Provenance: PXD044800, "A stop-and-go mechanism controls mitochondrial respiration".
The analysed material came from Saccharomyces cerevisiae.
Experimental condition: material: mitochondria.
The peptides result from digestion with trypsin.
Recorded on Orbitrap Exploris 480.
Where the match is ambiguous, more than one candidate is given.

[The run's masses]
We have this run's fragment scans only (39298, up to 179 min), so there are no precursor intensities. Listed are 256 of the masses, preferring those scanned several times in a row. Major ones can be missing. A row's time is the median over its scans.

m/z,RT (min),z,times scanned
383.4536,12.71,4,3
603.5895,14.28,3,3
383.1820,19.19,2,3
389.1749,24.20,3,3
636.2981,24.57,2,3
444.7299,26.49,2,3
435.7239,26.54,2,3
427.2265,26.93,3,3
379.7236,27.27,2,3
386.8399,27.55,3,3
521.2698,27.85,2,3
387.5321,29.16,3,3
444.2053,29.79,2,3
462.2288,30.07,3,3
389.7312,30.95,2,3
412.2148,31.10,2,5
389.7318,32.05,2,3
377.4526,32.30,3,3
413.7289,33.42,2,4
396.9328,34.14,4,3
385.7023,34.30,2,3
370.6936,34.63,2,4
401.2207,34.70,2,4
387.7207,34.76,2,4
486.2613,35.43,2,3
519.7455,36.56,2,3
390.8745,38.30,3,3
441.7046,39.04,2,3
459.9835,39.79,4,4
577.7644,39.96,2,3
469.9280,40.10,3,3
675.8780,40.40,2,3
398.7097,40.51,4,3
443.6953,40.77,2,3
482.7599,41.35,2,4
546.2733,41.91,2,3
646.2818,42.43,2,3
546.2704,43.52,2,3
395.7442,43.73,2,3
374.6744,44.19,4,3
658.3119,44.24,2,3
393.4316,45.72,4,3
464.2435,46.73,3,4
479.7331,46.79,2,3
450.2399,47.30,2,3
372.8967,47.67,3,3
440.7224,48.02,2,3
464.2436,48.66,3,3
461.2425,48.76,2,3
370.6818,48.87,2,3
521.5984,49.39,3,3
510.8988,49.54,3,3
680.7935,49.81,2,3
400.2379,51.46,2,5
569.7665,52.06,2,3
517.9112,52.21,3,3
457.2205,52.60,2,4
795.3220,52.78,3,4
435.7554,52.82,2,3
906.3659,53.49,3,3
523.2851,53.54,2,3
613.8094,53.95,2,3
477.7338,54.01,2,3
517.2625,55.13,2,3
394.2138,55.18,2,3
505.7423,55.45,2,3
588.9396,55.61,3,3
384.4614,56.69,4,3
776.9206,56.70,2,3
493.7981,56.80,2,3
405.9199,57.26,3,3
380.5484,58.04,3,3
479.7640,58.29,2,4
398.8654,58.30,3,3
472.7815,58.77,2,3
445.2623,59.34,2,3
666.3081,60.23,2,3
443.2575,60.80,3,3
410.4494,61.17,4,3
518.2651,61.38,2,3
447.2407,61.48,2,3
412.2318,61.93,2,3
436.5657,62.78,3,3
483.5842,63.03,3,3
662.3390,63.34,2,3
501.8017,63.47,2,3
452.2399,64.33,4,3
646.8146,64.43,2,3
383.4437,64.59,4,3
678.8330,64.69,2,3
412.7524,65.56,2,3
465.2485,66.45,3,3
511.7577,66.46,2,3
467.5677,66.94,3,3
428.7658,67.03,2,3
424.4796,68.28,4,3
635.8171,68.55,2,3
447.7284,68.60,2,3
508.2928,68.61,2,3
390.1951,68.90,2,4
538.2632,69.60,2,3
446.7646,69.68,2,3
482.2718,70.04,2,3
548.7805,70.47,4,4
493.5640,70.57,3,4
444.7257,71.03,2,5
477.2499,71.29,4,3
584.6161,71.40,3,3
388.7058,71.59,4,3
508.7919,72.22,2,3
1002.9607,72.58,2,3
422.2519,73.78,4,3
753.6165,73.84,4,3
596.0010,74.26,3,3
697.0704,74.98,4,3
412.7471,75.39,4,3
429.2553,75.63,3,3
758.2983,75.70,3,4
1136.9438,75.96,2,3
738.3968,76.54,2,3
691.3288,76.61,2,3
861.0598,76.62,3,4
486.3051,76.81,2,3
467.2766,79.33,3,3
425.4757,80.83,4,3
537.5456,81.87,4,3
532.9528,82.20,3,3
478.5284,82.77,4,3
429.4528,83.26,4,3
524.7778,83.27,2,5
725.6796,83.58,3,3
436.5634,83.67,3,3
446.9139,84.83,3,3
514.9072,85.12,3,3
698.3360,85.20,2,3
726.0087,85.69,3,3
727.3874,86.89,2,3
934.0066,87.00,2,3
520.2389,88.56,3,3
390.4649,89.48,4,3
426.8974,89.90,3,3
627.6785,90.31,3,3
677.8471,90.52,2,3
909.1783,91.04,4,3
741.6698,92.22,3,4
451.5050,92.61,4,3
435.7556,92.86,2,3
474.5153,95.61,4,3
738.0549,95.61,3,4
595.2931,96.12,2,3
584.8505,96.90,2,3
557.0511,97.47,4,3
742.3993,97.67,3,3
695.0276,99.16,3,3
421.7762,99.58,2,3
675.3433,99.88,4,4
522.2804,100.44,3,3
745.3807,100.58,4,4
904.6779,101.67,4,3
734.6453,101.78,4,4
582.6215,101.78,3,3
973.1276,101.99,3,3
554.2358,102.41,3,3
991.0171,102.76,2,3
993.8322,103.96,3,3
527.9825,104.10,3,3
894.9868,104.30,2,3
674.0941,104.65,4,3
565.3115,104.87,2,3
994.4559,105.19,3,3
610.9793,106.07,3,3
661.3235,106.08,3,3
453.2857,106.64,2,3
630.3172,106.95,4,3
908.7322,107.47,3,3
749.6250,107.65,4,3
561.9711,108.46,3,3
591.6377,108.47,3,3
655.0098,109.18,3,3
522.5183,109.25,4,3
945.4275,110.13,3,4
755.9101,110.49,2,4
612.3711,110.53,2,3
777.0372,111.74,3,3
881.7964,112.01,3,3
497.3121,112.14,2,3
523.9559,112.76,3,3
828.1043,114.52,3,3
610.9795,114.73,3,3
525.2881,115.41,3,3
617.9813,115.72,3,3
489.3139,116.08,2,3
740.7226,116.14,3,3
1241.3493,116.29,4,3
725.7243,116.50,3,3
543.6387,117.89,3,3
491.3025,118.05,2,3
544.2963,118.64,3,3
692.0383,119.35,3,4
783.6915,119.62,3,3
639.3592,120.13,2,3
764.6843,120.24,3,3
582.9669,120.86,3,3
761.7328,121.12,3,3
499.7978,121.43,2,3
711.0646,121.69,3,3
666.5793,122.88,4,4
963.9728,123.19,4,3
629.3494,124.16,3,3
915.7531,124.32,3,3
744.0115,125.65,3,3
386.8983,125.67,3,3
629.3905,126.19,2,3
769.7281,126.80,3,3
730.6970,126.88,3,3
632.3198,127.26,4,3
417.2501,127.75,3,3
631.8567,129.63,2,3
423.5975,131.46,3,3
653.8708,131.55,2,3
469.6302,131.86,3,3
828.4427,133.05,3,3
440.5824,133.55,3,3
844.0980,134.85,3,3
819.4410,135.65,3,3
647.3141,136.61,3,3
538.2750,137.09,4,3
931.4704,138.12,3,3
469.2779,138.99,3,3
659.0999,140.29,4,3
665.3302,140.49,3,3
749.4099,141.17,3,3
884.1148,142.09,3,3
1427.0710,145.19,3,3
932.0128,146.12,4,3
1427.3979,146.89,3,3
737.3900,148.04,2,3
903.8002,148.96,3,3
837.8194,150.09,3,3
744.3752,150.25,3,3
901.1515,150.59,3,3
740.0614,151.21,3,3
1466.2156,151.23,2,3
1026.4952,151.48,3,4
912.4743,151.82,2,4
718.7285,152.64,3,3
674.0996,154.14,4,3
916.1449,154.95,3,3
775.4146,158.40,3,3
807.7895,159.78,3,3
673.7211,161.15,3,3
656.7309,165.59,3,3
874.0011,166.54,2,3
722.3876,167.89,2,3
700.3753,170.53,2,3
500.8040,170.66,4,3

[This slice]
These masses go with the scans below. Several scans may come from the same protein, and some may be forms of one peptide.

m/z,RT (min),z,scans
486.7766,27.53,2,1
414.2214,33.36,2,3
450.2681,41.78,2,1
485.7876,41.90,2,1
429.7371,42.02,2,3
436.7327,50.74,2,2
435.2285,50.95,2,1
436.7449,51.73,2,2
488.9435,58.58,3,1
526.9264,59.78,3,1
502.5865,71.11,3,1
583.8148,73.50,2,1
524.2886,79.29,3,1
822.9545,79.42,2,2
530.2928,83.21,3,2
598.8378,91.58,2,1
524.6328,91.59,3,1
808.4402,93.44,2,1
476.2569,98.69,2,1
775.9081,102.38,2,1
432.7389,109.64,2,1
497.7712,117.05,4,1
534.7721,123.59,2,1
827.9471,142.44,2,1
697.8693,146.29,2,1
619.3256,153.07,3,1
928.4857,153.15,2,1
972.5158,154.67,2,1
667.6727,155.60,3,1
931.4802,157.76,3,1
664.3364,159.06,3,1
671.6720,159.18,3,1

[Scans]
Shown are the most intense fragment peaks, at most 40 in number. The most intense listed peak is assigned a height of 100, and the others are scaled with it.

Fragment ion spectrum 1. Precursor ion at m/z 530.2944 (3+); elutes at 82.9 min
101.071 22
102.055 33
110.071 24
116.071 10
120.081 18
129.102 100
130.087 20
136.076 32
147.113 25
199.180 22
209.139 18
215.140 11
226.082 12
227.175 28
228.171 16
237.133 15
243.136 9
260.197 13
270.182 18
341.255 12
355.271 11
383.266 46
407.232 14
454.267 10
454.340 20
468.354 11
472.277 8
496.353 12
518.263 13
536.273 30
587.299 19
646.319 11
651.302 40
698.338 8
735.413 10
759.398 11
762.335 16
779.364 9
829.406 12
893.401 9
Suggested sequence: VKLLIQNQDEM(+15.99)LK via the M+1 peak
P(correct): 45%
Also possible: VKLLIQ(+0.98)NQDEM(+15.99)LK, 20%; VKILIQ(+0.98)NQDEM(+15.99)IK, 20%
Source protein: ADP,ATP carrier protein 2 (PET9, P18239) (or a close relative)
What each peak is, assuming the first:
mz,ion
147.11,y(1)+
260.20,y(2)+
407.23,y(3)+
536.27,y(4)+
651.30,y(5)+
779.36,y(6)+
893.40,y(7)+
228.17,b(2)+
341.26,b(3)+
454.34,b(4)+
129.10,y(1)-H2O+
130.09,y(1)-NH3+
472.28,y(4)-CH4SO+
518.26,y(4)-H2O+
762.34,y(6)-NH3+
829.41,y(7)-CH4SO+
355.27,KLL internal
468.35,KLLI internal
101.07,imm(Q)
102.06,imm(E)

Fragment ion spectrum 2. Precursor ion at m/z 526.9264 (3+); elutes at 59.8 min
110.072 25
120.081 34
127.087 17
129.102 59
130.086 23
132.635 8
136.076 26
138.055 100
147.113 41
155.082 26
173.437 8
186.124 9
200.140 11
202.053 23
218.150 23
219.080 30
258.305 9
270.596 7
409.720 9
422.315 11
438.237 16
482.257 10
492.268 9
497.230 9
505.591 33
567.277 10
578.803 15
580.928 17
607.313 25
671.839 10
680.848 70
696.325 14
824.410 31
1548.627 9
Suggested sequence: AM(+15.99)FGFK(+57.02)KEEGYAK
P(correct): 70%
Source protein: ADP,ATP carrier protein 2 (PET9, P18239), if the peptide is right
What each peak is:
mz,ion
147.11,y(1)+
218.15,y(2)+
438.24,y(4)+
567.28,y(5)+
696.33,y(6)+
824.41,y(7)+
578.80,y(9)++
607.31,y(10)++
680.85,y(11)++
219.08,b(2)+
129.10,y(1)-H2O+
130.09,y(1)-NH3+
200.14,y(2)-H2O+
671.84,y(11)-H2O++
155.08,b(2)-CH4SO+
505.59,precursor-CH4SO+++
120.08,imm(F)
136.08,imm(Y)

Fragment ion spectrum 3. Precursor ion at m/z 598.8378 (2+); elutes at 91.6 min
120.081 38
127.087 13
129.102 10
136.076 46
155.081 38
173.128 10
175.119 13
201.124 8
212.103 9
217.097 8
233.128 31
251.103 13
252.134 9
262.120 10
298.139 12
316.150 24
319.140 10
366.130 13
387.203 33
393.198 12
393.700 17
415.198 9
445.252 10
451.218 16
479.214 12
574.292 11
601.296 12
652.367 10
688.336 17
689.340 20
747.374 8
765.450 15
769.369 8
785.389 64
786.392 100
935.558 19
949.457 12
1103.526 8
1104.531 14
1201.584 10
Suggested sequence: FNGLLDVYKK
P(correct): 35%
Also possible: FNGLIDVYKK, 35%
Source protein: ADP,ATP carrier protein 2 (PET9, P18239) (or a close relative), if the peptide is right
What each peak is, assuming the first:
mz,ion
652.37,y(5)+
765.45,y(6)+
935.56,y(8)+
262.12,b(2)+
319.14,b(3)+
129.10,y(1)-H2O+
415.20,b(4)-NH3+
120.08,imm(F)
136.08,imm(Y)

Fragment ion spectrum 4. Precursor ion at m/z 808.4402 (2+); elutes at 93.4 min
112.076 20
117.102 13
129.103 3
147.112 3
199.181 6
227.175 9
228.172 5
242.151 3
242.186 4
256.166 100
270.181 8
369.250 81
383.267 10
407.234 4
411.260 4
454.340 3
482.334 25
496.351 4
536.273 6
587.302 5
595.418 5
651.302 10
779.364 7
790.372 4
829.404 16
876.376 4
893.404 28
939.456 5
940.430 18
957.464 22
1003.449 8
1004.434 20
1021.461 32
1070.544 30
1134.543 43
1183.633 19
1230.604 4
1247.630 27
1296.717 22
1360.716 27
Suggested sequence: VK(+27.99)LLIQNQDEM(+15.99)LK
P(correct): 65%
Also possible: (+27.99)-VKLLIQNQDEM(+15.99)LK, 10%; (+27.99)-VKILIQNQDEM(+15.99)IK, 10%
Source protein: ADP,ATP carrier protein 2 (PET9, P18239) (or a close relative)
What each peak is, assuming the first:
mz,ion
147.11,y(1)+
407.23,y(3)+
536.27,y(4)+
651.30,y(5)+
779.36,y(6)+
893.40,y(7)+
1021.46,y(8)+
1134.54,y(9)+
1247.63,y(10)+
1360.72,y(11)+
256.17,b(2)+
369.25,b(3)+
482.33,b(4)+
595.42,b(5)+
129.10,y(1)-H2O+
242.19,y(2)-H2O+
587.30,y(5)-CH4SO+
829.40,y(7)-CH4SO+
876.38,y(7)-NH3+
957.46,y(8)-CH4SO+
1003.45,y(8)-H2O+
1004.43,y(8)-NH3+
1070.54,y(9)-CH4SO+
1183.63,y(10)-CH4SO+
1230.60,y(10)-NH3+
1296.72,y(11)-CH4SO+
228.17,a(2)+
454.34,a(4)+
199.18,LL-CO internal
227.18,LL internal
242.15,IQ internal
270.18,K(+27.99)L internal
383.27,K(+27.99)LL internal
496.35,K(+27.99)LLI internal

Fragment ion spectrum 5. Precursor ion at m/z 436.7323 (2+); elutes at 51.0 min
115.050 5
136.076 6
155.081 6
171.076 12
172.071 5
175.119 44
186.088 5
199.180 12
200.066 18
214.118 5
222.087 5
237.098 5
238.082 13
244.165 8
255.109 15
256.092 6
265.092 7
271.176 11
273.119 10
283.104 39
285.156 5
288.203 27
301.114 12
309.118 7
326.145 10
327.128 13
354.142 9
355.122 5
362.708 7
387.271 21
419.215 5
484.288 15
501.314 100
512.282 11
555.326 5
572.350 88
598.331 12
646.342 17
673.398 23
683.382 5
Suggested sequence: (+27.99)-GNTANVLR
P(correct): 45%
Also possible: (+27.99)-GNTANVIR, 45%
Source protein: ADP,ATP carrier protein 2 (PET9, P18239) (or a close relative)
What each peak is, assuming the first:
mz,ion
175.12,y(1)+
288.20,y(2)+
387.27,y(3)+
501.31,y(4)+
572.35,y(5)+
673.40,y(6)+
200.07,b(2)+
301.11,b(3)+
271.18,y(2)-NH3+
484.29,y(4)-NH3+
555.33,y(5)-NH3+
283.10,b(3)-H2O+
354.14,b(4)-H2O+
355.12,b(4)-NH3+
172.07,a(2)+
273.12,a(3)+
186.09,AN internal
214.12,NV internal
285.16,ANV internal

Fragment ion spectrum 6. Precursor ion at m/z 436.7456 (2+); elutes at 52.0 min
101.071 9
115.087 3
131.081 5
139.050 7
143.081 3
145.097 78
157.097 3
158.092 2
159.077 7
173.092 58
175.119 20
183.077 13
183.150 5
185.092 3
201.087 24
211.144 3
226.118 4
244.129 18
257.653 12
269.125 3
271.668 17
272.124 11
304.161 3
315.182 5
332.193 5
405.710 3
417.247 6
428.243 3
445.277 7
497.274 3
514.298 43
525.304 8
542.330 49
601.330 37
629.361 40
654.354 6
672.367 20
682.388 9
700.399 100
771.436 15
Suggested sequence: TAASPIE(+14.02)R(+14.02)
P(correct): 90%
Source protein: ADP,ATP carrier protein 2 (PET9, P18239) (or a close relative)
What each peak is:
mz,ion
332.19,y(2)+
445.28,y(3)+
542.33,y(4)+
271.67,y(4)++
629.36,y(5)+
315.18,y(5)++
700.40,y(6)+
771.44,y(7)+
173.09,b(2)+
244.13,b(3)+
525.30,y(4)-NH3+
682.39,y(6)-H2O+
226.12,b(3)-H2O+
145.10,a(2)+
115.09,AA-CO internal
131.08,AS-CO internal
143.08,AA internal
157.10,SP-CO internal
159.08,AS internal
183.15,PI-CO internal
185.09,SP internal
211.14,PI internal

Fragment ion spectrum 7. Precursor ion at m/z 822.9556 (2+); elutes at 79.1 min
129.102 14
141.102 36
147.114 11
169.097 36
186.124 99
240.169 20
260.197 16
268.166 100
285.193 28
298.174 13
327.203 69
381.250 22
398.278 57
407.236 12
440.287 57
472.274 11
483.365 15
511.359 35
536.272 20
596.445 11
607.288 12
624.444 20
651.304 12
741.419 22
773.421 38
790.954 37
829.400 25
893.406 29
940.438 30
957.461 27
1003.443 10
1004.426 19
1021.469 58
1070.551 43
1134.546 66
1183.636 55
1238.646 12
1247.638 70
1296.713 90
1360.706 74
Suggested sequence: VK(+57.02)LLIQNQDEM(+15.99)LK
P(correct): 70%
Source protein: ADP,ATP carrier protein 2 (PET9, P18239) (or a close relative), if the peptide is right
What each peak is:
mz,ion
147.11,y(1)+
260.20,y(2)+
407.24,y(3)+
536.27,y(4)+
651.30,y(5)+
893.41,y(7)+
1021.47,y(8)+
1134.55,y(9)+
1247.64,y(10)+
1360.71,y(11)+
773.42,y(12)++
285.19,b(2)+
398.28,b(3)+
511.36,b(4)+
624.44,b(5)+
129.10,y(1)-H2O+
957.46,y(8)-CH4SO+
1003.44,y(8)-H2O+
1004.43,y(8)-NH3+
1070.55,y(9)-CH4SO+
1183.64,y(10)-CH4SO+
1296.71,y(11)-CH4SO+
741.42,y(12)-CH4SO++
268.17,b(2)-NH3+
381.25,b(3)-NH3+
483.37,a(4)+
790.95,precursor-CH4SO++

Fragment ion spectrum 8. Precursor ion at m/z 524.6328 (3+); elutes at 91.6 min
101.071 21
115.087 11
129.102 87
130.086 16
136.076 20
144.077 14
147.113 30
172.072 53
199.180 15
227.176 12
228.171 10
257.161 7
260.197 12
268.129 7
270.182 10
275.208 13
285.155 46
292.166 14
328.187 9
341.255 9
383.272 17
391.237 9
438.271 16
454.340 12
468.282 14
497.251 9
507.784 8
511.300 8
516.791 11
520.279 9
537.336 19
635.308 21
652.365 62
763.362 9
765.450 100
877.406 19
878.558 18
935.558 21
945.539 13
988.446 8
Suggested sequence: VKLLIQNQDEMLK
P(correct): 50%
Also possible: VKILIQNQDEMIK, 50%
Source protein: ADP,ATP carrier protein 2 (PET9, P18239) (or a close relative)
What each peak is, assuming the first:
mz,ion
147.11,y(1)+
260.20,y(2)+
391.24,y(3)+
520.28,y(4)+
635.31,y(5)+
763.36,y(6)+
877.41,y(7)+
228.17,b(2)+
341.26,b(3)+
454.34,b(4)+
129.10,y(1)-H2O+
130.09,y(1)-NH3+
988.45,y(8)-NH3+
275.21,b(5)-H2O++
101.07,imm(Q)

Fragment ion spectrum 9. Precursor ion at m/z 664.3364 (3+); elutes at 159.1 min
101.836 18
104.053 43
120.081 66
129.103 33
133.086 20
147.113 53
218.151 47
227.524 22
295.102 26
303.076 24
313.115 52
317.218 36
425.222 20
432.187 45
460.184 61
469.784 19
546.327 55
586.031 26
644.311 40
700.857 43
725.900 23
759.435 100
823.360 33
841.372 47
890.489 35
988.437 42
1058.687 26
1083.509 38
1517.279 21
Suggested sequence: ESNFLIDFLMGGVSAAVAK with a sodium ion in place of a proton (+21.982 Da) (unlocalised)
P(correct): 90%
Source protein: ADP,ATP carrier protein 2 (PET9, P18239)
What each peak is:
mz,ion
147.11,y(1)+
218.15,y(2)+
317.22,y(3)+
546.33,y(6)+
759.44,y(9)+
890.49,y(10)+
644.31,y(13)++
700.86,y(14)++
841.37,b(7)+
988.44,b(8)+
129.10,y(1)-H2O+
313.12,b(3)-H2O+
460.18,b(4)-H2O+
823.36,b(7)-H2O+
1083.51,b(9)-H2O+
104.05,imm(M)
120.08,imm(F)

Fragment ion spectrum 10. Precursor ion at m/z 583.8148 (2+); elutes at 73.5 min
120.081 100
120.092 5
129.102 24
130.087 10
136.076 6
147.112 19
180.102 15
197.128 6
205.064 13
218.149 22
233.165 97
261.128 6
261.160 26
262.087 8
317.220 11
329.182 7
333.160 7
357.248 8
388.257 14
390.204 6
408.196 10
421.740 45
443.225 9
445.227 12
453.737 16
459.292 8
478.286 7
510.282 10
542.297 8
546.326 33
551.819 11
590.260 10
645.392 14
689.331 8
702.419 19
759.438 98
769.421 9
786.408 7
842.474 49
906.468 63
Compared with scan 9, this peptide measures about 824.37 Da lighter. Shared peaks include that scan's y(1)+, y(2)+, y(3)+, y(6)+ and y(9)+.
Suggested sequence: FLM(+15.99)GGVSAAVAK
P(correct): 99%
Source protein: ADP,ATP carrier protein 2 (PET9, P18239)
What each peak is:
mz,ion
147.11,y(1)+
218.15,y(2)+
317.22,y(3)+
388.26,y(4)+
459.29,y(5)+
546.33,y(6)+
645.39,y(7)+
702.42,y(8)+
759.44,y(9)+
906.47,y(10)+
453.74,y(10)++
510.28,y(11)++
261.16,b(2)+
408.20,b(3)+
129.10,y(1)-H2O+
130.09,y(1)-NH3+
842.47,y(10)-CH4SO+
421.74,y(10)-CH4SO++
445.23,y(10)-NH3++
478.29,y(11)-CH4SO++
233.17,a(2)+
551.82,precursor-CH4SO++
205.06,M(+15.99)G internal
261.13,LM(+15.99) internal
262.09,M(+15.99)GG internal
329.18,VSAA internal
120.08,imm(F)

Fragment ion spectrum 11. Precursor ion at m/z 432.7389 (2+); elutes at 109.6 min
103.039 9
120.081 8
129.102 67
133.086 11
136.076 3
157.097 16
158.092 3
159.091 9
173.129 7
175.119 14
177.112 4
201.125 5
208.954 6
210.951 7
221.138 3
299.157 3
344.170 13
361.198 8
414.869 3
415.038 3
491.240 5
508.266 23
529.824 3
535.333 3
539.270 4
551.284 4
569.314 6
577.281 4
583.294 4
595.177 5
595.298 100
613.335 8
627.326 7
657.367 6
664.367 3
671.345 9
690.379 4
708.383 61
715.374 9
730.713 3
Suggested sequence: GVISFWR
P(correct): 99%
Source protein: ADP,ATP carrier protein 2 (PET9, P18239)
What each peak is:
mz,ion
175.12,y(1)+
361.20,y(2)+
508.27,y(3)+
595.30,y(4)+
708.38,y(5)+
157.10,b(2)+
158.09,y(1)-NH3+
344.17,y(2)-NH3+
491.24,y(3)-NH3+
690.38,y(5)-H2O+
129.10,a(2)+
173.13,IS-CO internal
201.13,IS internal
120.08,imm(F)
159.09,imm(W)

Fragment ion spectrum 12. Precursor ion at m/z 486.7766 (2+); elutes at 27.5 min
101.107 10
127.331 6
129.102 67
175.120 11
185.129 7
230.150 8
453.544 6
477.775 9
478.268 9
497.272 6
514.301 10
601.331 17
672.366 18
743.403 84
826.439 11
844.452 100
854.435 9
Suggested sequence: KTAASPIER
P(correct): 99%
Source protein: ADP,ATP carrier protein 2 (PET9, P18239) (or a close relative)
What each peak is:
mz,ion
175.12,y(1)+
514.30,y(4)+
601.33,y(5)+
672.37,y(6)+
743.40,y(7)+
844.45,y(8)+
230.15,b(2)+
497.27,y(4)-NH3+
826.44,y(8)-H2O+
101.11,a(1)+
477.78,precursor-H2O++
478.27,precursor-NH3++

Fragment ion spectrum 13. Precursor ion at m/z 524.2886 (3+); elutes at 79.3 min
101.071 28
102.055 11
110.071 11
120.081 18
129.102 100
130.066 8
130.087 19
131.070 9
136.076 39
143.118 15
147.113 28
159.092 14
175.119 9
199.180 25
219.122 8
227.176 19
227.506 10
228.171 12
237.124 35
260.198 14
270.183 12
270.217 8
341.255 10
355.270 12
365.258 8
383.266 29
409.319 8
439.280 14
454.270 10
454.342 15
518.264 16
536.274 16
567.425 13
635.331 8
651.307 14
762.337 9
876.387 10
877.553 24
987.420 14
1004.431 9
Suggested sequence: VKLLIQN(-17.03)QDEM(+15.99)LK
P(correct): 25%
Also possible: VKLLIQNQ(-17.03)DEM(+15.99)LK, 20%; VKILIQNQ(-17.03)DEM(+15.99)IK, 20%; VKLLIQ(-17.03)NQDEM(+15.99)LK, 5%
Source protein: ADP,ATP carrier protein 2 (PET9, P18239) (or a close relative), if the peptide is right
What each peak is, assuming the first:
mz,ion
147.11,y(1)+
260.20,y(2)+
536.27,y(4)+
651.31,y(5)+
876.39,y(7)+
1004.43,y(8)+
228.17,b(2)+
341.26,b(3)+
454.34,b(4)+
567.43,b(5)+
129.10,y(1)-H2O+
130.09,y(1)-NH3+
518.26,y(4)-H2O+
762.34,y(6)-NH3+
987.42,y(8)-NH3+
355.27,KLL internal
101.07,imm(Q)
102.06,imm(E)

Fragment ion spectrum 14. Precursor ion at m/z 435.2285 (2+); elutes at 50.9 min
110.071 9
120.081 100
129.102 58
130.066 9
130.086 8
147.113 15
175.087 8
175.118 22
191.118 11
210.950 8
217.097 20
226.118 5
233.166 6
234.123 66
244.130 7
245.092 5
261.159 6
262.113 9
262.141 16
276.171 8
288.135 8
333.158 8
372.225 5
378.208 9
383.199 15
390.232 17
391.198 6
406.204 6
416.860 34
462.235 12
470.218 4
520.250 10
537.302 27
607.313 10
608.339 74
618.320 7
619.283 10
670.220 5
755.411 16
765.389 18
Suggested sequence: NFAFKDK
P(correct): 99%
Source protein: ADP,ATP carrier protein 2 (PET9, P18239) (or a close relative)
What each peak is:
mz,ion
147.11,y(1)+
262.14,y(2)+
390.23,y(3)+
537.30,y(4)+
608.34,y(5)+
755.41,y(6)+
378.21,y(6)++
262.11,b(2)+
333.16,b(3)+
129.10,y(1)-H2O+
130.09,y(1)-NH3+
244.13,y(2)-H2O+
372.23,y(3)-H2O+
245.09,b(2)-NH3+
234.12,a(2)+
276.17,FK internal
391.20,FKD internal
462.24,AFKD internal
120.08,imm(F)

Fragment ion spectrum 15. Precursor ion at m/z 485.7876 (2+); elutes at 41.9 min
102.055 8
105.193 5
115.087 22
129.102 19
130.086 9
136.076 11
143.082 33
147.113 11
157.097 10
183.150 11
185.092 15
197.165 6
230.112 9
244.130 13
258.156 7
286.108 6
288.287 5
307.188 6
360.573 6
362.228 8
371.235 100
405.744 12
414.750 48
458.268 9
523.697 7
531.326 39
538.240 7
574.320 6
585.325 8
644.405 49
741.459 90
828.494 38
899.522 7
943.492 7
Suggested sequence: AASPIERVK
P(correct): 99%
Source protein: ADP,ATP carrier protein 2 (PET9, P18239) (or a close relative)
What each peak is:
mz,ion
147.11,y(1)+
531.33,y(4)+
644.41,y(5)+
741.46,y(6)+
371.24,y(6)++
828.49,y(7)+
414.75,y(7)++
899.52,y(8)+
143.08,b(2)+
230.11,b(3)+
129.10,y(1)-H2O+
130.09,y(1)-NH3+
362.23,y(6)-H2O++
405.74,y(7)-H2O++
115.09,a(2)+
157.10,SP-CO internal
185.09,SP internal
102.06,imm(E)

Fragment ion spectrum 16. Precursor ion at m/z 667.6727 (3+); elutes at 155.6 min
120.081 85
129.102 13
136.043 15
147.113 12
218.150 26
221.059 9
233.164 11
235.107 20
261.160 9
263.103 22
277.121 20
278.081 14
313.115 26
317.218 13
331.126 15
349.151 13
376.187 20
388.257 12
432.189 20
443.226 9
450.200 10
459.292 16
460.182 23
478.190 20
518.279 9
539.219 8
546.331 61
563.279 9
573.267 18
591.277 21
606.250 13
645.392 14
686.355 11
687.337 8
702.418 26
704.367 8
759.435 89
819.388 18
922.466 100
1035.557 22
Against scan 9, this peptide measures about 10.01 Da heavier. The peaks in common include that scan's y(1)+, y(2)+, y(3)+, y(6)+ and y(9)+.
Suggested sequence: ESNFLIDFLM(+31.99)GGVSAAVAK
P(correct): 90%
Source protein: ADP,ATP carrier protein 2 (PET9, P18239)
What each peak is:
mz,ion
147.11,y(1)+
218.15,y(2)+
317.22,y(3)+
388.26,y(4)+
459.29,y(5)+
546.33,y(6)+
645.39,y(7)+
702.42,y(8)+
759.44,y(9)+
922.47,y(10)+
1035.56,y(11)+
518.28,y(11)++
331.13,b(3)+
478.19,b(4)+
591.28,b(5)+
704.37,b(6)+
819.39,b(7)+
129.10,y(1)-H2O+
313.12,b(3)-H2O+
460.18,b(4)-H2O+
573.27,b(5)-H2O+
686.36,b(6)-H2O+
687.34,b(6)-NH3+
450.20,a(4)+
563.28,a(5)+
221.06,M(+31.99)G internal
233.16,FL-CO internal
235.11,DF-CO internal
261.16,FL internal
263.10,DF internal
277.12,LM(+31.99) internal
278.08,M(+31.99)GG internal
349.15,SNF internal
376.19,IDF internal
539.22,DFLM(+31.99) internal
120.08,imm(F)

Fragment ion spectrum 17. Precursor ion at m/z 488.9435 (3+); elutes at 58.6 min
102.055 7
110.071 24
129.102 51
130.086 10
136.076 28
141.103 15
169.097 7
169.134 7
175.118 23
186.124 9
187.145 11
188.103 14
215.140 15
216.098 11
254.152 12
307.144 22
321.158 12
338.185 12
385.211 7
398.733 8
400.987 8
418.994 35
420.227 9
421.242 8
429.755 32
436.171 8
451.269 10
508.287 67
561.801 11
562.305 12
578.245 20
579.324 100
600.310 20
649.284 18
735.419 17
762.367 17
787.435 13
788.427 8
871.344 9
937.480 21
Suggested sequence: KTLK(+57.02)SDGVAGLYR
P(correct): 75%
Also possible: K(+57.02)TLKSDGVAGLYR, 10%
Source protein: ADP,ATP carrier protein 2 (PET9, P18239)
What each peak is, assuming the first:
mz,ion
175.12,y(1)+
338.19,y(2)+
451.27,y(3)+
508.29,y(4)+
579.32,y(5)+
735.42,y(7)+
937.48,y(9)+
561.80,y(10)++
787.44,b(7)+
321.16,y(2)-NH3+
562.31,y(5)-NH3+
385.21,b(7)-H2O++
187.15,TL-CO internal
215.14,TL internal
136.08,imm(Y)

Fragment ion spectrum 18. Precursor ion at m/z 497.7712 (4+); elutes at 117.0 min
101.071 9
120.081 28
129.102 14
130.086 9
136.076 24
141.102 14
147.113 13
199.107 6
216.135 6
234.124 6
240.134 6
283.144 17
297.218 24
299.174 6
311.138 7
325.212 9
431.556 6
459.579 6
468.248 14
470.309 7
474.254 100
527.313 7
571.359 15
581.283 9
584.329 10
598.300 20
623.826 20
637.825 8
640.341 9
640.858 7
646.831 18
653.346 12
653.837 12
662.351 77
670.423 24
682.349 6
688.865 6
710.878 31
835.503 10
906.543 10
Suggested sequence: YFPTQALNFAFKDK(+57.02)IK
P(correct): 20%
Also possible: YFPTQALNFAFK(+57.02)DKIK, 20%
Source protein: ADP,ATP carrier protein 2 (PET9, P18239) (or a close relative), if the peptide is right
What each peak is, assuming the first:
mz,ion
147.11,y(1)+
835.50,y(6)+
906.54,y(7)+
527.31,y(8)++
584.33,y(9)++
311.14,b(2)+
129.10,y(1)-H2O+
130.09,y(1)-NH3+
670.42,y(5)-H2O+
283.14,a(2)+
101.07,imm(Q)
120.08,imm(F)
136.08,imm(Y)

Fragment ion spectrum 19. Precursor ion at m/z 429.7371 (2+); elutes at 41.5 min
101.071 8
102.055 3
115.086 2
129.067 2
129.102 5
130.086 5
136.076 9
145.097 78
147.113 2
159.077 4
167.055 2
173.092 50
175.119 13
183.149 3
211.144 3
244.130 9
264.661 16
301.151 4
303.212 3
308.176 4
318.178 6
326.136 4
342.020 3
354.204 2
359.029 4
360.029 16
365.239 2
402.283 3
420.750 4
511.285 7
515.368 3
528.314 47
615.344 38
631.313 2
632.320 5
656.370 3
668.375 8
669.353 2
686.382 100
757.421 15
Compared with scan 6, this peptide measures about 14.02 Da lighter. Shared peaks include that scan's b(2)+ and b(3)+. Moved by the same mass, divided by the ion's charge: scan 6's y(2)+ to 318.18, y(4)+ to 528.31, y(4)++ to 264.66, y(5)+ to 615.34, y(5)++ to 308.18.
Suggested sequence: TAASPIE(+14.02)R
P(correct): 90%
Source protein: ADP,ATP carrier protein 2 (PET9, P18239) (or a close relative)
What each peak is:
mz,ion
175.12,y(1)+
318.18,y(2)+
528.31,y(4)+
264.66,y(4)++
615.34,y(5)+
308.18,y(5)++
686.38,y(6)+
757.42,y(7)+
173.09,b(2)+
244.13,b(3)+
301.15,y(2)-NH3+
511.29,y(4)-NH3+
668.38,y(6)-H2O+
669.35,y(6)-NH3+
145.10,a(2)+
159.08,AS internal
183.15,PI-CO internal
211.14,PI internal
354.20,PIE(+14.02) internal

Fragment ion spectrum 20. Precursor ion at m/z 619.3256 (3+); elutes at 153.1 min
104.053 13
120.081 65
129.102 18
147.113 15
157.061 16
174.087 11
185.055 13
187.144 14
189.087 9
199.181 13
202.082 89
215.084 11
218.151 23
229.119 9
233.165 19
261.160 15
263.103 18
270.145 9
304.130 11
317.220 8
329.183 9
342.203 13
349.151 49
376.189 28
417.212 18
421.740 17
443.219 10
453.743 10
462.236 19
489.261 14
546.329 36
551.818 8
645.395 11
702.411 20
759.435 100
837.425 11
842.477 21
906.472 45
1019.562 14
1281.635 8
Compared with scan 10, the neutral mass is about 689.34 Da heavier. The peaks in common include scan 10's y(2)+, y(3)+, y(6)+, y(7)+, y(8)+, y(9)+, y(10)+ and y(10)++.
Suggested sequence: SNFLIDFLM(+15.99)GGVSAAVAK
P(correct): 99%
Source protein: ADP,ATP carrier protein 2 (PET9, P18239)
What each peak is:
mz,ion
147.11,y(1)+
218.15,y(2)+
317.22,y(3)+
546.33,y(6)+
645.40,y(7)+
702.41,y(8)+
759.44,y(9)+
906.47,y(10)+
453.74,y(10)++
1019.56,y(11)+
1281.64,y(13)+
202.08,b(2)+
349.15,b(3)+
462.24,b(4)+
837.43,b(7)+
129.10,y(1)-H2O+
842.48,y(10)-CH4SO+
421.74,y(10)-CH4SO++
185.06,b(2)-NH3+
174.09,a(2)+
229.12,ID internal
233.17,FL-CO internal
261.16,FL internal
263.10,DF internal
329.18,VSAA internal
342.20,LID internal
376.19,IDF internal
104.05,imm(M)
120.08,imm(F)

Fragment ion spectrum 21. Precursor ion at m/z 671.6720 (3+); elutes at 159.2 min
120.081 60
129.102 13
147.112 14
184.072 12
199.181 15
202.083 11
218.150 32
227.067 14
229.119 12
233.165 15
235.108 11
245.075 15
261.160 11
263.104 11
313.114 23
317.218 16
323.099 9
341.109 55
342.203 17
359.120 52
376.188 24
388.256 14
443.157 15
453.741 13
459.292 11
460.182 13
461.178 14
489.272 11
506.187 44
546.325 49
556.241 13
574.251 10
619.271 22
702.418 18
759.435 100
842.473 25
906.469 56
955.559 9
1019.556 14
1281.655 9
Against scan 20, this peptide measures about 157.04 Da heavier. The peaks in common include that scan's y(3)+, y(6)+, y(8)+, y(9)+, y(10)+, y(10)++, y(11)+ and y(13)+. Moved by the same mass: scan 20's b(2)+ to 359.12 (b(3)+ here), b(3)+ to 506.19 (b(4)+ here), b(4)+ to 619.27 (b(5)+ here).
Suggested sequence: (+27.99)-ESNFLIDFLM(+15.99)GGVSAAVAK
P(correct): 90%
Source protein: ADP,ATP carrier protein 2 (PET9, P18239)
What each peak is:
mz,ion
147.11,y(1)+
218.15,y(2)+
317.22,y(3)+
388.26,y(4)+
459.29,y(5)+
546.33,y(6)+
702.42,y(8)+
759.44,y(9)+
906.47,y(10)+
453.74,y(10)++
1019.56,y(11)+
1281.66,y(13)+
245.08,b(2)+
359.12,b(3)+
506.19,b(4)+
619.27,b(5)+
129.10,y(1)-H2O+
842.47,y(10)-CH4SO+
955.56,y(11)-CH4SO+
227.07,b(2)-H2O+
341.11,b(3)-H2O+
184.07,SN-H2O internal
202.08,SN internal
229.12,ID internal
233.17,FL-CO internal
235.11,DF-CO internal
261.16,FL internal
263.10,DF internal
342.20,LID internal
376.19,IDF internal
489.27,FLID internal
120.08,imm(F)

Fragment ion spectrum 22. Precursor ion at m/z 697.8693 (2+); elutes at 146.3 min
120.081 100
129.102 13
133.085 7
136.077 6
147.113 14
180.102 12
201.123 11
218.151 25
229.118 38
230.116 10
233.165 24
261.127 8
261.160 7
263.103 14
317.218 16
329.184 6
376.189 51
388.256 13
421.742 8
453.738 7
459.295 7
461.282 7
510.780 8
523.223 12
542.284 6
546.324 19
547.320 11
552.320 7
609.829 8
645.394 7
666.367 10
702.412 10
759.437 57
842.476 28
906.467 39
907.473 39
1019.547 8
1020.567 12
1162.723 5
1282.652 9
Against scan 10, the neutral mass is about 228.11 Da heavier. Shared peaks include scan 10's y(4)+, y(5)+, y(6)+, y(7)+, y(8)+, y(9)+, y(10)+ and y(10)++.
Suggested sequence: IDFLM(+15.99)GGVSAAVAK
P(correct): 99%
Source protein: ADP,ATP carrier protein 2 (PET9, P18239)
What each peak is:
mz,ion
147.11,y(1)+
218.15,y(2)+
317.22,y(3)+
388.26,y(4)+
459.30,y(5)+
546.32,y(6)+
645.39,y(7)+
702.41,y(8)+
759.44,y(9)+
906.47,y(10)+
453.74,y(10)++
1019.55,y(11)+
229.12,b(2)+
376.19,b(3)+
129.10,y(1)-H2O+
842.48,y(10)-CH4SO+
421.74,y(10)-CH4SO++
201.12,a(2)+
233.17,FL-CO internal
261.13,LM(+15.99) internal
261.16,FL internal
263.10,DF internal
329.18,VSAA internal
523.22,DFLM(+15.99) internal
120.08,imm(F)
907.47,y(10)+ 13C

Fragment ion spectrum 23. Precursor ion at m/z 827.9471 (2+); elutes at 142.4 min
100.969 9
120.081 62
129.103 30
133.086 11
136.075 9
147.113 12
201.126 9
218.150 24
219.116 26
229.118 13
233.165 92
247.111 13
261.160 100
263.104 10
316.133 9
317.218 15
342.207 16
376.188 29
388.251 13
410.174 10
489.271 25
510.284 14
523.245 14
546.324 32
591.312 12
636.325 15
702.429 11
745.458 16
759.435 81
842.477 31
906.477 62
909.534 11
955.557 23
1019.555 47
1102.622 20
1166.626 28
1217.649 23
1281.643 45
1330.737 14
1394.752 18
Relative to scan 20, the neutral mass is about 201.08 Da lighter. Recurring here: scan 20's y(1)+, y(2)+, y(3)+, y(6)+, y(9)+, y(10)+, y(11)+ and y(13)+. Moved by the same mass: scan 20's b(4)+ to 261.16 (b(2)+ here).
Suggested sequence: FLIDFLM(+15.99)GGVSAAVAK
P(correct): 99%
Source protein: ADP,ATP carrier protein 2 (PET9, P18239)
What each peak is:
mz,ion
147.11,y(1)+
218.15,y(2)+
317.22,y(3)+
388.25,y(4)+
546.32,y(6)+
759.44,y(9)+
906.48,y(10)+
1019.56,y(11)+
510.28,y(11)++
1166.63,y(12)+
1281.64,y(13)+
261.16,b(2)+
489.27,b(4)+
129.10,y(1)-H2O+
201.13,y(2)-NH3+
842.48,y(10)-CH4SO+
955.56,y(11)-CH4SO+
1102.62,y(12)-CH4SO+
1217.65,y(13)-CH4SO+
1330.74,y(14)-CH4SO+
233.17,a(2)+
229.12,ID internal
263.10,DF internal
376.19,IDF internal
120.08,imm(F)

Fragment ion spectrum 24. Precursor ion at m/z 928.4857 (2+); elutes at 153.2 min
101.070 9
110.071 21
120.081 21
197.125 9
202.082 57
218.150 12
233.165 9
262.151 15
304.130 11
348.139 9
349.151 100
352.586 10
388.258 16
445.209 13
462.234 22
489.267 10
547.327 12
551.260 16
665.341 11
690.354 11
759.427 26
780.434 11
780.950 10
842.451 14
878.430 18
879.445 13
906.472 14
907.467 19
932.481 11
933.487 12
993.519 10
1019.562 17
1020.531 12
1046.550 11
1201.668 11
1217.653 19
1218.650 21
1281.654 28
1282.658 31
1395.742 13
The same neutral mass as scan 20, at another charge and at about the same time. Recurring here: scan 20's b(2)+, b(3)+, b(4)+, y(2)+, y(9)+, y(10)+, y(11)+ and y(13)+.
Suggested sequence: SNFLIDFLM(+15.99)GGVSAAVAK
P(correct): 99%
Source protein: ADP,ATP carrier protein 2 (PET9, P18239)
What each peak is:
mz,ion
218.15,y(2)+
388.26,y(4)+
759.43,y(9)+
906.47,y(10)+
1019.56,y(11)+
1281.65,y(13)+
202.08,b(2)+
349.15,b(3)+
462.23,b(4)+
690.35,b(6)+
1217.65,y(13)-CH4SO+
445.21,b(4)-NH3+
932.48,b(8)-H2O+
489.27,FLID internal
120.08,imm(F)
933.49,b(8)-H2O+ 13C
1218.65,y(13)-CH4SO+ 13C
1282.66,y(13)+ 13C

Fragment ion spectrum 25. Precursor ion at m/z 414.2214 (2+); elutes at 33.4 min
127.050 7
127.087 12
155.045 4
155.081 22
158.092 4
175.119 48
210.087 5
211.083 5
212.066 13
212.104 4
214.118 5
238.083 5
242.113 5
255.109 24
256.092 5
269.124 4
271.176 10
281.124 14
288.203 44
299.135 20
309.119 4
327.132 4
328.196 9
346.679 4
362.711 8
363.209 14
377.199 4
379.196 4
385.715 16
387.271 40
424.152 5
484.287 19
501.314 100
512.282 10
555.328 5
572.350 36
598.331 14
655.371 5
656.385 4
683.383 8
Suggested sequence: GN(-17.03)TANVLR
P(correct): 35%
Also possible: GN(-17.03)TANVIR, 35%
Source protein: ADP,ATP carrier protein 2 (PET9, P18239) (or a close relative), if the peptide is right
What each peak is, assuming the first:
mz,ion
175.12,y(1)+
288.20,y(2)+
387.27,y(3)+
501.31,y(4)+
572.35,y(5)+
385.72,y(7)++
155.05,b(2)+
256.09,b(3)+
327.13,b(4)+
158.09,y(1)-NH3+
271.18,y(2)-NH3+
484.29,y(4)-NH3+
555.33,y(5)-NH3+
328.20,y(6)-H2O++
377.20,y(7)-NH3++
238.08,b(3)-H2O+
309.12,b(4)-H2O+
127.05,a(2)+
299.14,a(4)+
214.12,NV internal

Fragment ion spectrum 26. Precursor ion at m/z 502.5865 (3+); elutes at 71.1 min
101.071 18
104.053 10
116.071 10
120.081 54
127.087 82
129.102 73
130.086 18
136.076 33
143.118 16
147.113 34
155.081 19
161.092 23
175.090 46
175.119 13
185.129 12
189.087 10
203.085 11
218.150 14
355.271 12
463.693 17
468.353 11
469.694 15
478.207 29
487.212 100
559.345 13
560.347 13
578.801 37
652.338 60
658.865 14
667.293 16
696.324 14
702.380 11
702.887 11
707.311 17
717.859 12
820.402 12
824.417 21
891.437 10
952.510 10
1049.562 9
Suggested sequence: AMFGFKKEEGYAK
P(correct): 99%
Source protein: ADP,ATP carrier protein 2 (PET9, P18239)
What each peak is:
mz,ion
147.11,y(1)+
218.15,y(2)+
696.32,y(6)+
824.42,y(7)+
952.51,y(8)+
578.80,y(10)++
652.34,y(11)++
717.86,y(12)++
203.09,b(2)+
129.10,y(1)-H2O+
130.09,y(1)-NH3+
175.09,a(2)+
104.05,imm(M)
120.08,imm(F)
136.08,imm(Y)

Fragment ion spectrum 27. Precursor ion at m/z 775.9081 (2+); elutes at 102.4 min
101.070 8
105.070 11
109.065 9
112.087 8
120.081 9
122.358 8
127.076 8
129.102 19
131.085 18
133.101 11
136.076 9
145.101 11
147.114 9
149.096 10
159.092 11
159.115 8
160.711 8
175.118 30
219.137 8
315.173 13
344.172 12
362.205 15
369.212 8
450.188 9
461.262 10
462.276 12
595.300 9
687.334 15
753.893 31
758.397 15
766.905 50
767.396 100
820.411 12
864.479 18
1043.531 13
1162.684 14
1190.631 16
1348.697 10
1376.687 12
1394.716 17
Relative to scan 11, this peptide measures about 686.34 Da heavier. The peaks in common include scan 11's y(1)+ and y(4)+. Moved by the same mass: that scan's y(5)+ to 1394.72 (y(12)+ here).
Suggested sequence: RTATQEGVISFWR
P(correct): 98%
Source protein: ADP,ATP carrier protein 2 (PET9, P18239)
What each peak is:
mz,ion
175.12,y(1)+
595.30,y(4)+
864.48,y(7)+
1394.72,y(12)+
687.33,b(6)+
344.17,b(6)++
1043.53,b(10)+
1190.63,b(11)+
1376.69,b(12)+
1348.70,a(12)+
766.91,precursor-H2O++
767.40,precursor-NH3++
101.07,imm(Q)
112.09,imm(R-NH3)
120.08,imm(F)
159.09,imm(W)

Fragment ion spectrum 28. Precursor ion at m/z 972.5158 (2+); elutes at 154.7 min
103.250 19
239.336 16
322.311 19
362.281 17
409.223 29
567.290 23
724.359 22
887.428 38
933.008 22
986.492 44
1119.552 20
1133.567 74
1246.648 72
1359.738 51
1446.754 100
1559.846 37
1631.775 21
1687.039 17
Suggested sequence: GGAAGALSLLFVYSLDYAR
P(correct): 99%
Source protein: ADP,ATP carrier protein 2 (PET9, P18239)
What each peak is:
mz,ion
409.22,y(3)+
724.36,y(6)+
887.43,y(7)+
986.49,y(8)+
1133.57,y(9)+
567.29,y(9)++
1246.65,y(10)+
1359.74,y(11)+
1446.75,y(12)+
1559.85,y(13)+

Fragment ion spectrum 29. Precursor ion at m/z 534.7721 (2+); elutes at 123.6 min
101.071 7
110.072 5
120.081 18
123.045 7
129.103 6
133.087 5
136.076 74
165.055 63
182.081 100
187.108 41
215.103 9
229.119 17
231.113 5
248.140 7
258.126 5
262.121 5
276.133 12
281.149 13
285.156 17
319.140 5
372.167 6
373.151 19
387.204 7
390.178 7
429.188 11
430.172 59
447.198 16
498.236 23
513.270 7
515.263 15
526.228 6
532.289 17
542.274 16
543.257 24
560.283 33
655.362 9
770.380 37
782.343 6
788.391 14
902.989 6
Suggested sequence: QFNGLLDVY
P(correct): 50%
Also possible: QFNGLIDVY, 50%
Source protein: ADP,ATP carrier protein 2 (PET9, P18239) (or a close relative)
What each peak is, assuming the first:
mz,ion
182.08,y(1)+
281.15,y(2)+
276.13,b(2)+
390.18,b(3)+
447.20,b(4)+
560.28,b(5)+
788.39,b(7)+
258.13,b(2)-H2O+
372.17,b(3)-H2O+
373.15,b(3)-NH3+
429.19,b(4)-H2O+
430.17,b(4)-NH3+
542.27,b(5)-H2O+
543.26,b(5)-NH3+
655.36,b(6)-H2O+
770.38,b(7)-H2O+
101.07,a(1)+
248.14,a(2)+
532.29,a(5)+
187.11,DV-CO internal
215.10,DV internal
229.12,LD internal
285.16,NGL internal
319.14,FNG internal
120.08,imm(F)
136.08,imm(Y)

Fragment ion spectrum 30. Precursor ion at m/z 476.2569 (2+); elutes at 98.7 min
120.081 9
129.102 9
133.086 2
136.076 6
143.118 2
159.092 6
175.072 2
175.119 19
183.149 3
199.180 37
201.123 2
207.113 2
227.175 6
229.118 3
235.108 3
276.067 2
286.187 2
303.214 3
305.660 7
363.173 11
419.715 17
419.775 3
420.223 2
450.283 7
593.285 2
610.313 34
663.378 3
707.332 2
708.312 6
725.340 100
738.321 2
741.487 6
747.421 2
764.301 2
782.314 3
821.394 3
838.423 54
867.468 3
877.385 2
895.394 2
Suggested sequence: ILDC(+57.02)FKR
P(correct): 99%
Source protein: ADP,ATP carrier protein 2 (PET9, P18239) (or a close relative)
What each peak is:
mz,ion
175.12,y(1)+
303.21,y(2)+
450.28,y(3)+
610.31,y(4)+
305.66,y(4)++
725.34,y(5)+
363.17,y(5)++
838.42,y(6)+
419.72,y(6)++
227.18,b(2)+
286.19,y(2)-NH3+
593.29,y(4)-NH3+
707.33,y(5)-H2O+
708.31,y(5)-NH3+
821.39,y(6)-NH3+
199.18,a(2)+
201.12,LD-CO internal
229.12,LD internal
276.07,DC(+57.02) internal
120.08,imm(F)

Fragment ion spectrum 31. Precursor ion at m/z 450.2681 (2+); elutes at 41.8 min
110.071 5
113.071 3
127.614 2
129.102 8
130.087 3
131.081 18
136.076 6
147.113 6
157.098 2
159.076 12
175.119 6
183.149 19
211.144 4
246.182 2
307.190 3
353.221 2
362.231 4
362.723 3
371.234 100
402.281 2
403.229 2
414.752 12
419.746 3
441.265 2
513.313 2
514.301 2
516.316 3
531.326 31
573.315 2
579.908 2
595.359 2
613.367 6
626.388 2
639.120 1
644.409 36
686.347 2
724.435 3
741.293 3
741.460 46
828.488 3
Compared with scan 15, the neutral mass is about 71.04 Da lighter. The peaks in common include scan 15's y(1)+, y(4)+, y(5)+, y(6)+, y(6)++, y(7)+ and y(7)++. Moved by the same mass: scan 15's b(3)+ to 159.08 (b(2)+ here).
Suggested sequence: ASPIERVK
P(correct): 99%
Source protein: ADP,ATP carrier protein 2 (PET9, P18239) (or a close relative)
What each peak is:
mz,ion
147.11,y(1)+
246.18,y(2)+
402.28,y(3)+
531.33,y(4)+
644.41,y(5)+
741.46,y(6)+
371.23,y(6)++
828.49,y(7)+
414.75,y(7)++
159.08,b(2)+
129.10,y(1)-H2O+
130.09,y(1)-NH3+
513.31,y(4)-H2O+
514.30,y(4)-NH3+
626.39,y(5)-H2O+
724.44,y(6)-NH3+
362.23,y(6)-H2O++
362.72,y(6)-NH3++
131.08,a(2)+
441.27,precursor-H2O++
183.15,PI-CO internal
211.14,PI internal
595.36,PIERV internal

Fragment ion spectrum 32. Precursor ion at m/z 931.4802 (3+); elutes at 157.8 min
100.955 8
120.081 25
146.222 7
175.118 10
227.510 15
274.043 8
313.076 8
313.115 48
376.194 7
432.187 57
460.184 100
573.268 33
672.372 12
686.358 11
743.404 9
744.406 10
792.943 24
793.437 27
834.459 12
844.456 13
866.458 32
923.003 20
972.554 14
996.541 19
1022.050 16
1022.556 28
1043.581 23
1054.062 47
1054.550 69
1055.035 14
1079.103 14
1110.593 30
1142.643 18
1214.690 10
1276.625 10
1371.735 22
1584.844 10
Against scan 12, the neutral mass is about 1819.88 Da heavier. The peaks in common include that scan's y(1)+, y(6)+, y(7)+ and y(8)+.
Suggested sequence: (-18.01)-ESNFLIDFLM(+15.99)GGVSAAVAKTAASPIER
P(correct): 70%
Source protein: ADP,ATP carrier protein 2 (PET9, P18239), if the peptide is right
What each peak is:
mz,ion
175.12,y(1)+
672.37,y(6)+
743.40,y(7)+
844.46,y(8)+
972.55,y(9)+
1043.58,y(10)+
1142.64,y(11)+
1371.74,y(14)+
1584.84,y(17)+
792.94,y(17)++
866.46,y(18)++
923.00,y(19)++
996.54,y(20)++
1054.06,y(21)++
1110.59,y(22)++
313.12,b(3)+
460.18,b(4)+
573.27,b(5)+
686.36,b(6)+
834.46,y(18)-CH4SO++
1022.05,y(21)-CH4SO++
432.19,a(4)+
120.08,imm(F)
793.44,y(17)++ 13C
1022.56,y(21)-CH4SO++ 13C

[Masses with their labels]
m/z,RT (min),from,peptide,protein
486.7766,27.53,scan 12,KTAASPIER,PET9 (or a close relative)
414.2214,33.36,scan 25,GN(-17.03)TANVLR (only a guess),"PET9 (or a close relative), if the peptide is right"
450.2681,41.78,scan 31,ASPIERVK,PET9 (or a close relative)
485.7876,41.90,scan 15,AASPIERVK,PET9 (or a close relative)
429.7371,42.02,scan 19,TAASPIE(+14.02)R,PET9 (or a close relative)
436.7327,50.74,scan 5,(+27.99)-GNTANVLR (I or L uncertain),PET9 (or a close relative)
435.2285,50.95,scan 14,NFAFKDK,PET9 (or a close relative)
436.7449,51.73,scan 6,TAASPIE(+14.02)R(+14.02),PET9 (or a close relative)
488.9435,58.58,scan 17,KTLK(+57.02)SDGVAGLYR (site uncertain),PET9
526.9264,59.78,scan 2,AM(+15.99)FGFK(+57.02)KEEGYAK (uncertain),"PET9, if the peptide is right"
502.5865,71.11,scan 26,AMFGFKKEEGYAK,PET9
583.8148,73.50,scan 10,FLM(+15.99)GGVSAAVAK,PET9
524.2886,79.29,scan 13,VKLLIQN(-17.03)QDEM(+15.99)LK (only a guess),"PET9 (or a close relative), if the peptide is right"
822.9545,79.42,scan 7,VK(+57.02)LLIQNQDEM(+15.99)LK (uncertain),"PET9 (or a close relative), if the peptide is right"
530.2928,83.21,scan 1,VKLLIQNQDEM(+15.99)LK via the M+1 peak (I or L uncertain),PET9 (or a close relative)
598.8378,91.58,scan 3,FNGLLDVYKK (only a guess),"PET9 (or a close relative), if the peptide is right"
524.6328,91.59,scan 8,VKLLIQNQDEMLK (I or L uncertain),PET9 (or a close relative)
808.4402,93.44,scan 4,VK(+27.99)LLIQNQDEM(+15.99)LK (site uncertain),PET9 (or a close relative)
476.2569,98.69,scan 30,ILDC(+57.02)FKR,PET9 (or a close relative)
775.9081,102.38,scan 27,RTATQEGVISFWR,PET9
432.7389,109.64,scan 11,GVISFWR,PET9
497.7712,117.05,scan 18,YFPTQALNFAFKDK(+57.02)IK (only a guess),"PET9 (or a close relative), if the peptide is right"
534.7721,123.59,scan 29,QFNGLLDVY (I or L uncertain),PET9 (or a close relative)
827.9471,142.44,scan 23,FLIDFLM(+15.99)GGVSAAVAK,PET9
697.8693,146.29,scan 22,IDFLM(+15.99)GGVSAAVAK,PET9
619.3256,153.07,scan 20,SNFLIDFLM(+15.99)GGVSAAVAK,PET9
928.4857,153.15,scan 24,SNFLIDFLM(+15.99)GGVSAAVAK,PET9
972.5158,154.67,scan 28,GGAAGALSLLFVYSLDYAR,PET9
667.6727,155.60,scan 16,ESNFLIDFLM(+31.99)GGVSAAVAK,PET9
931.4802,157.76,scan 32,(-18.01)-ESNFLIDFLM(+15.99)GGVSAAVAKTAASPIER (uncertain),"PET9, if the peptide is right"
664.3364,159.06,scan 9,ESNFLIDFLMGGVSAAVAK + a sodium ion in place of a proton (+21.982 Da) (site open),PET9
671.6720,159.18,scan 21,(+27.99)-ESNFLIDFLM(+15.99)GGVSAAVAK,PET9

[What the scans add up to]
- Scans 1, 4, 5, 6, 8, 9, 10, 11, 12, 14, 15, 16, 17, 19, 20, 21, 22, 23, 24, 26, 27, 28, 29, 30 and 31: 19 peptides of ADP,ATP carrier protein 2 (PET9, P18239). These scans cover residues 20-59, 70-96, 104-110, 113-125, 134-152, 169-177 and 179-191 of its 318 residues. 9 of the peptides could also come from a close relative. Scans 2, 3, 7, 13, 18, 25 and 32 may belong here too.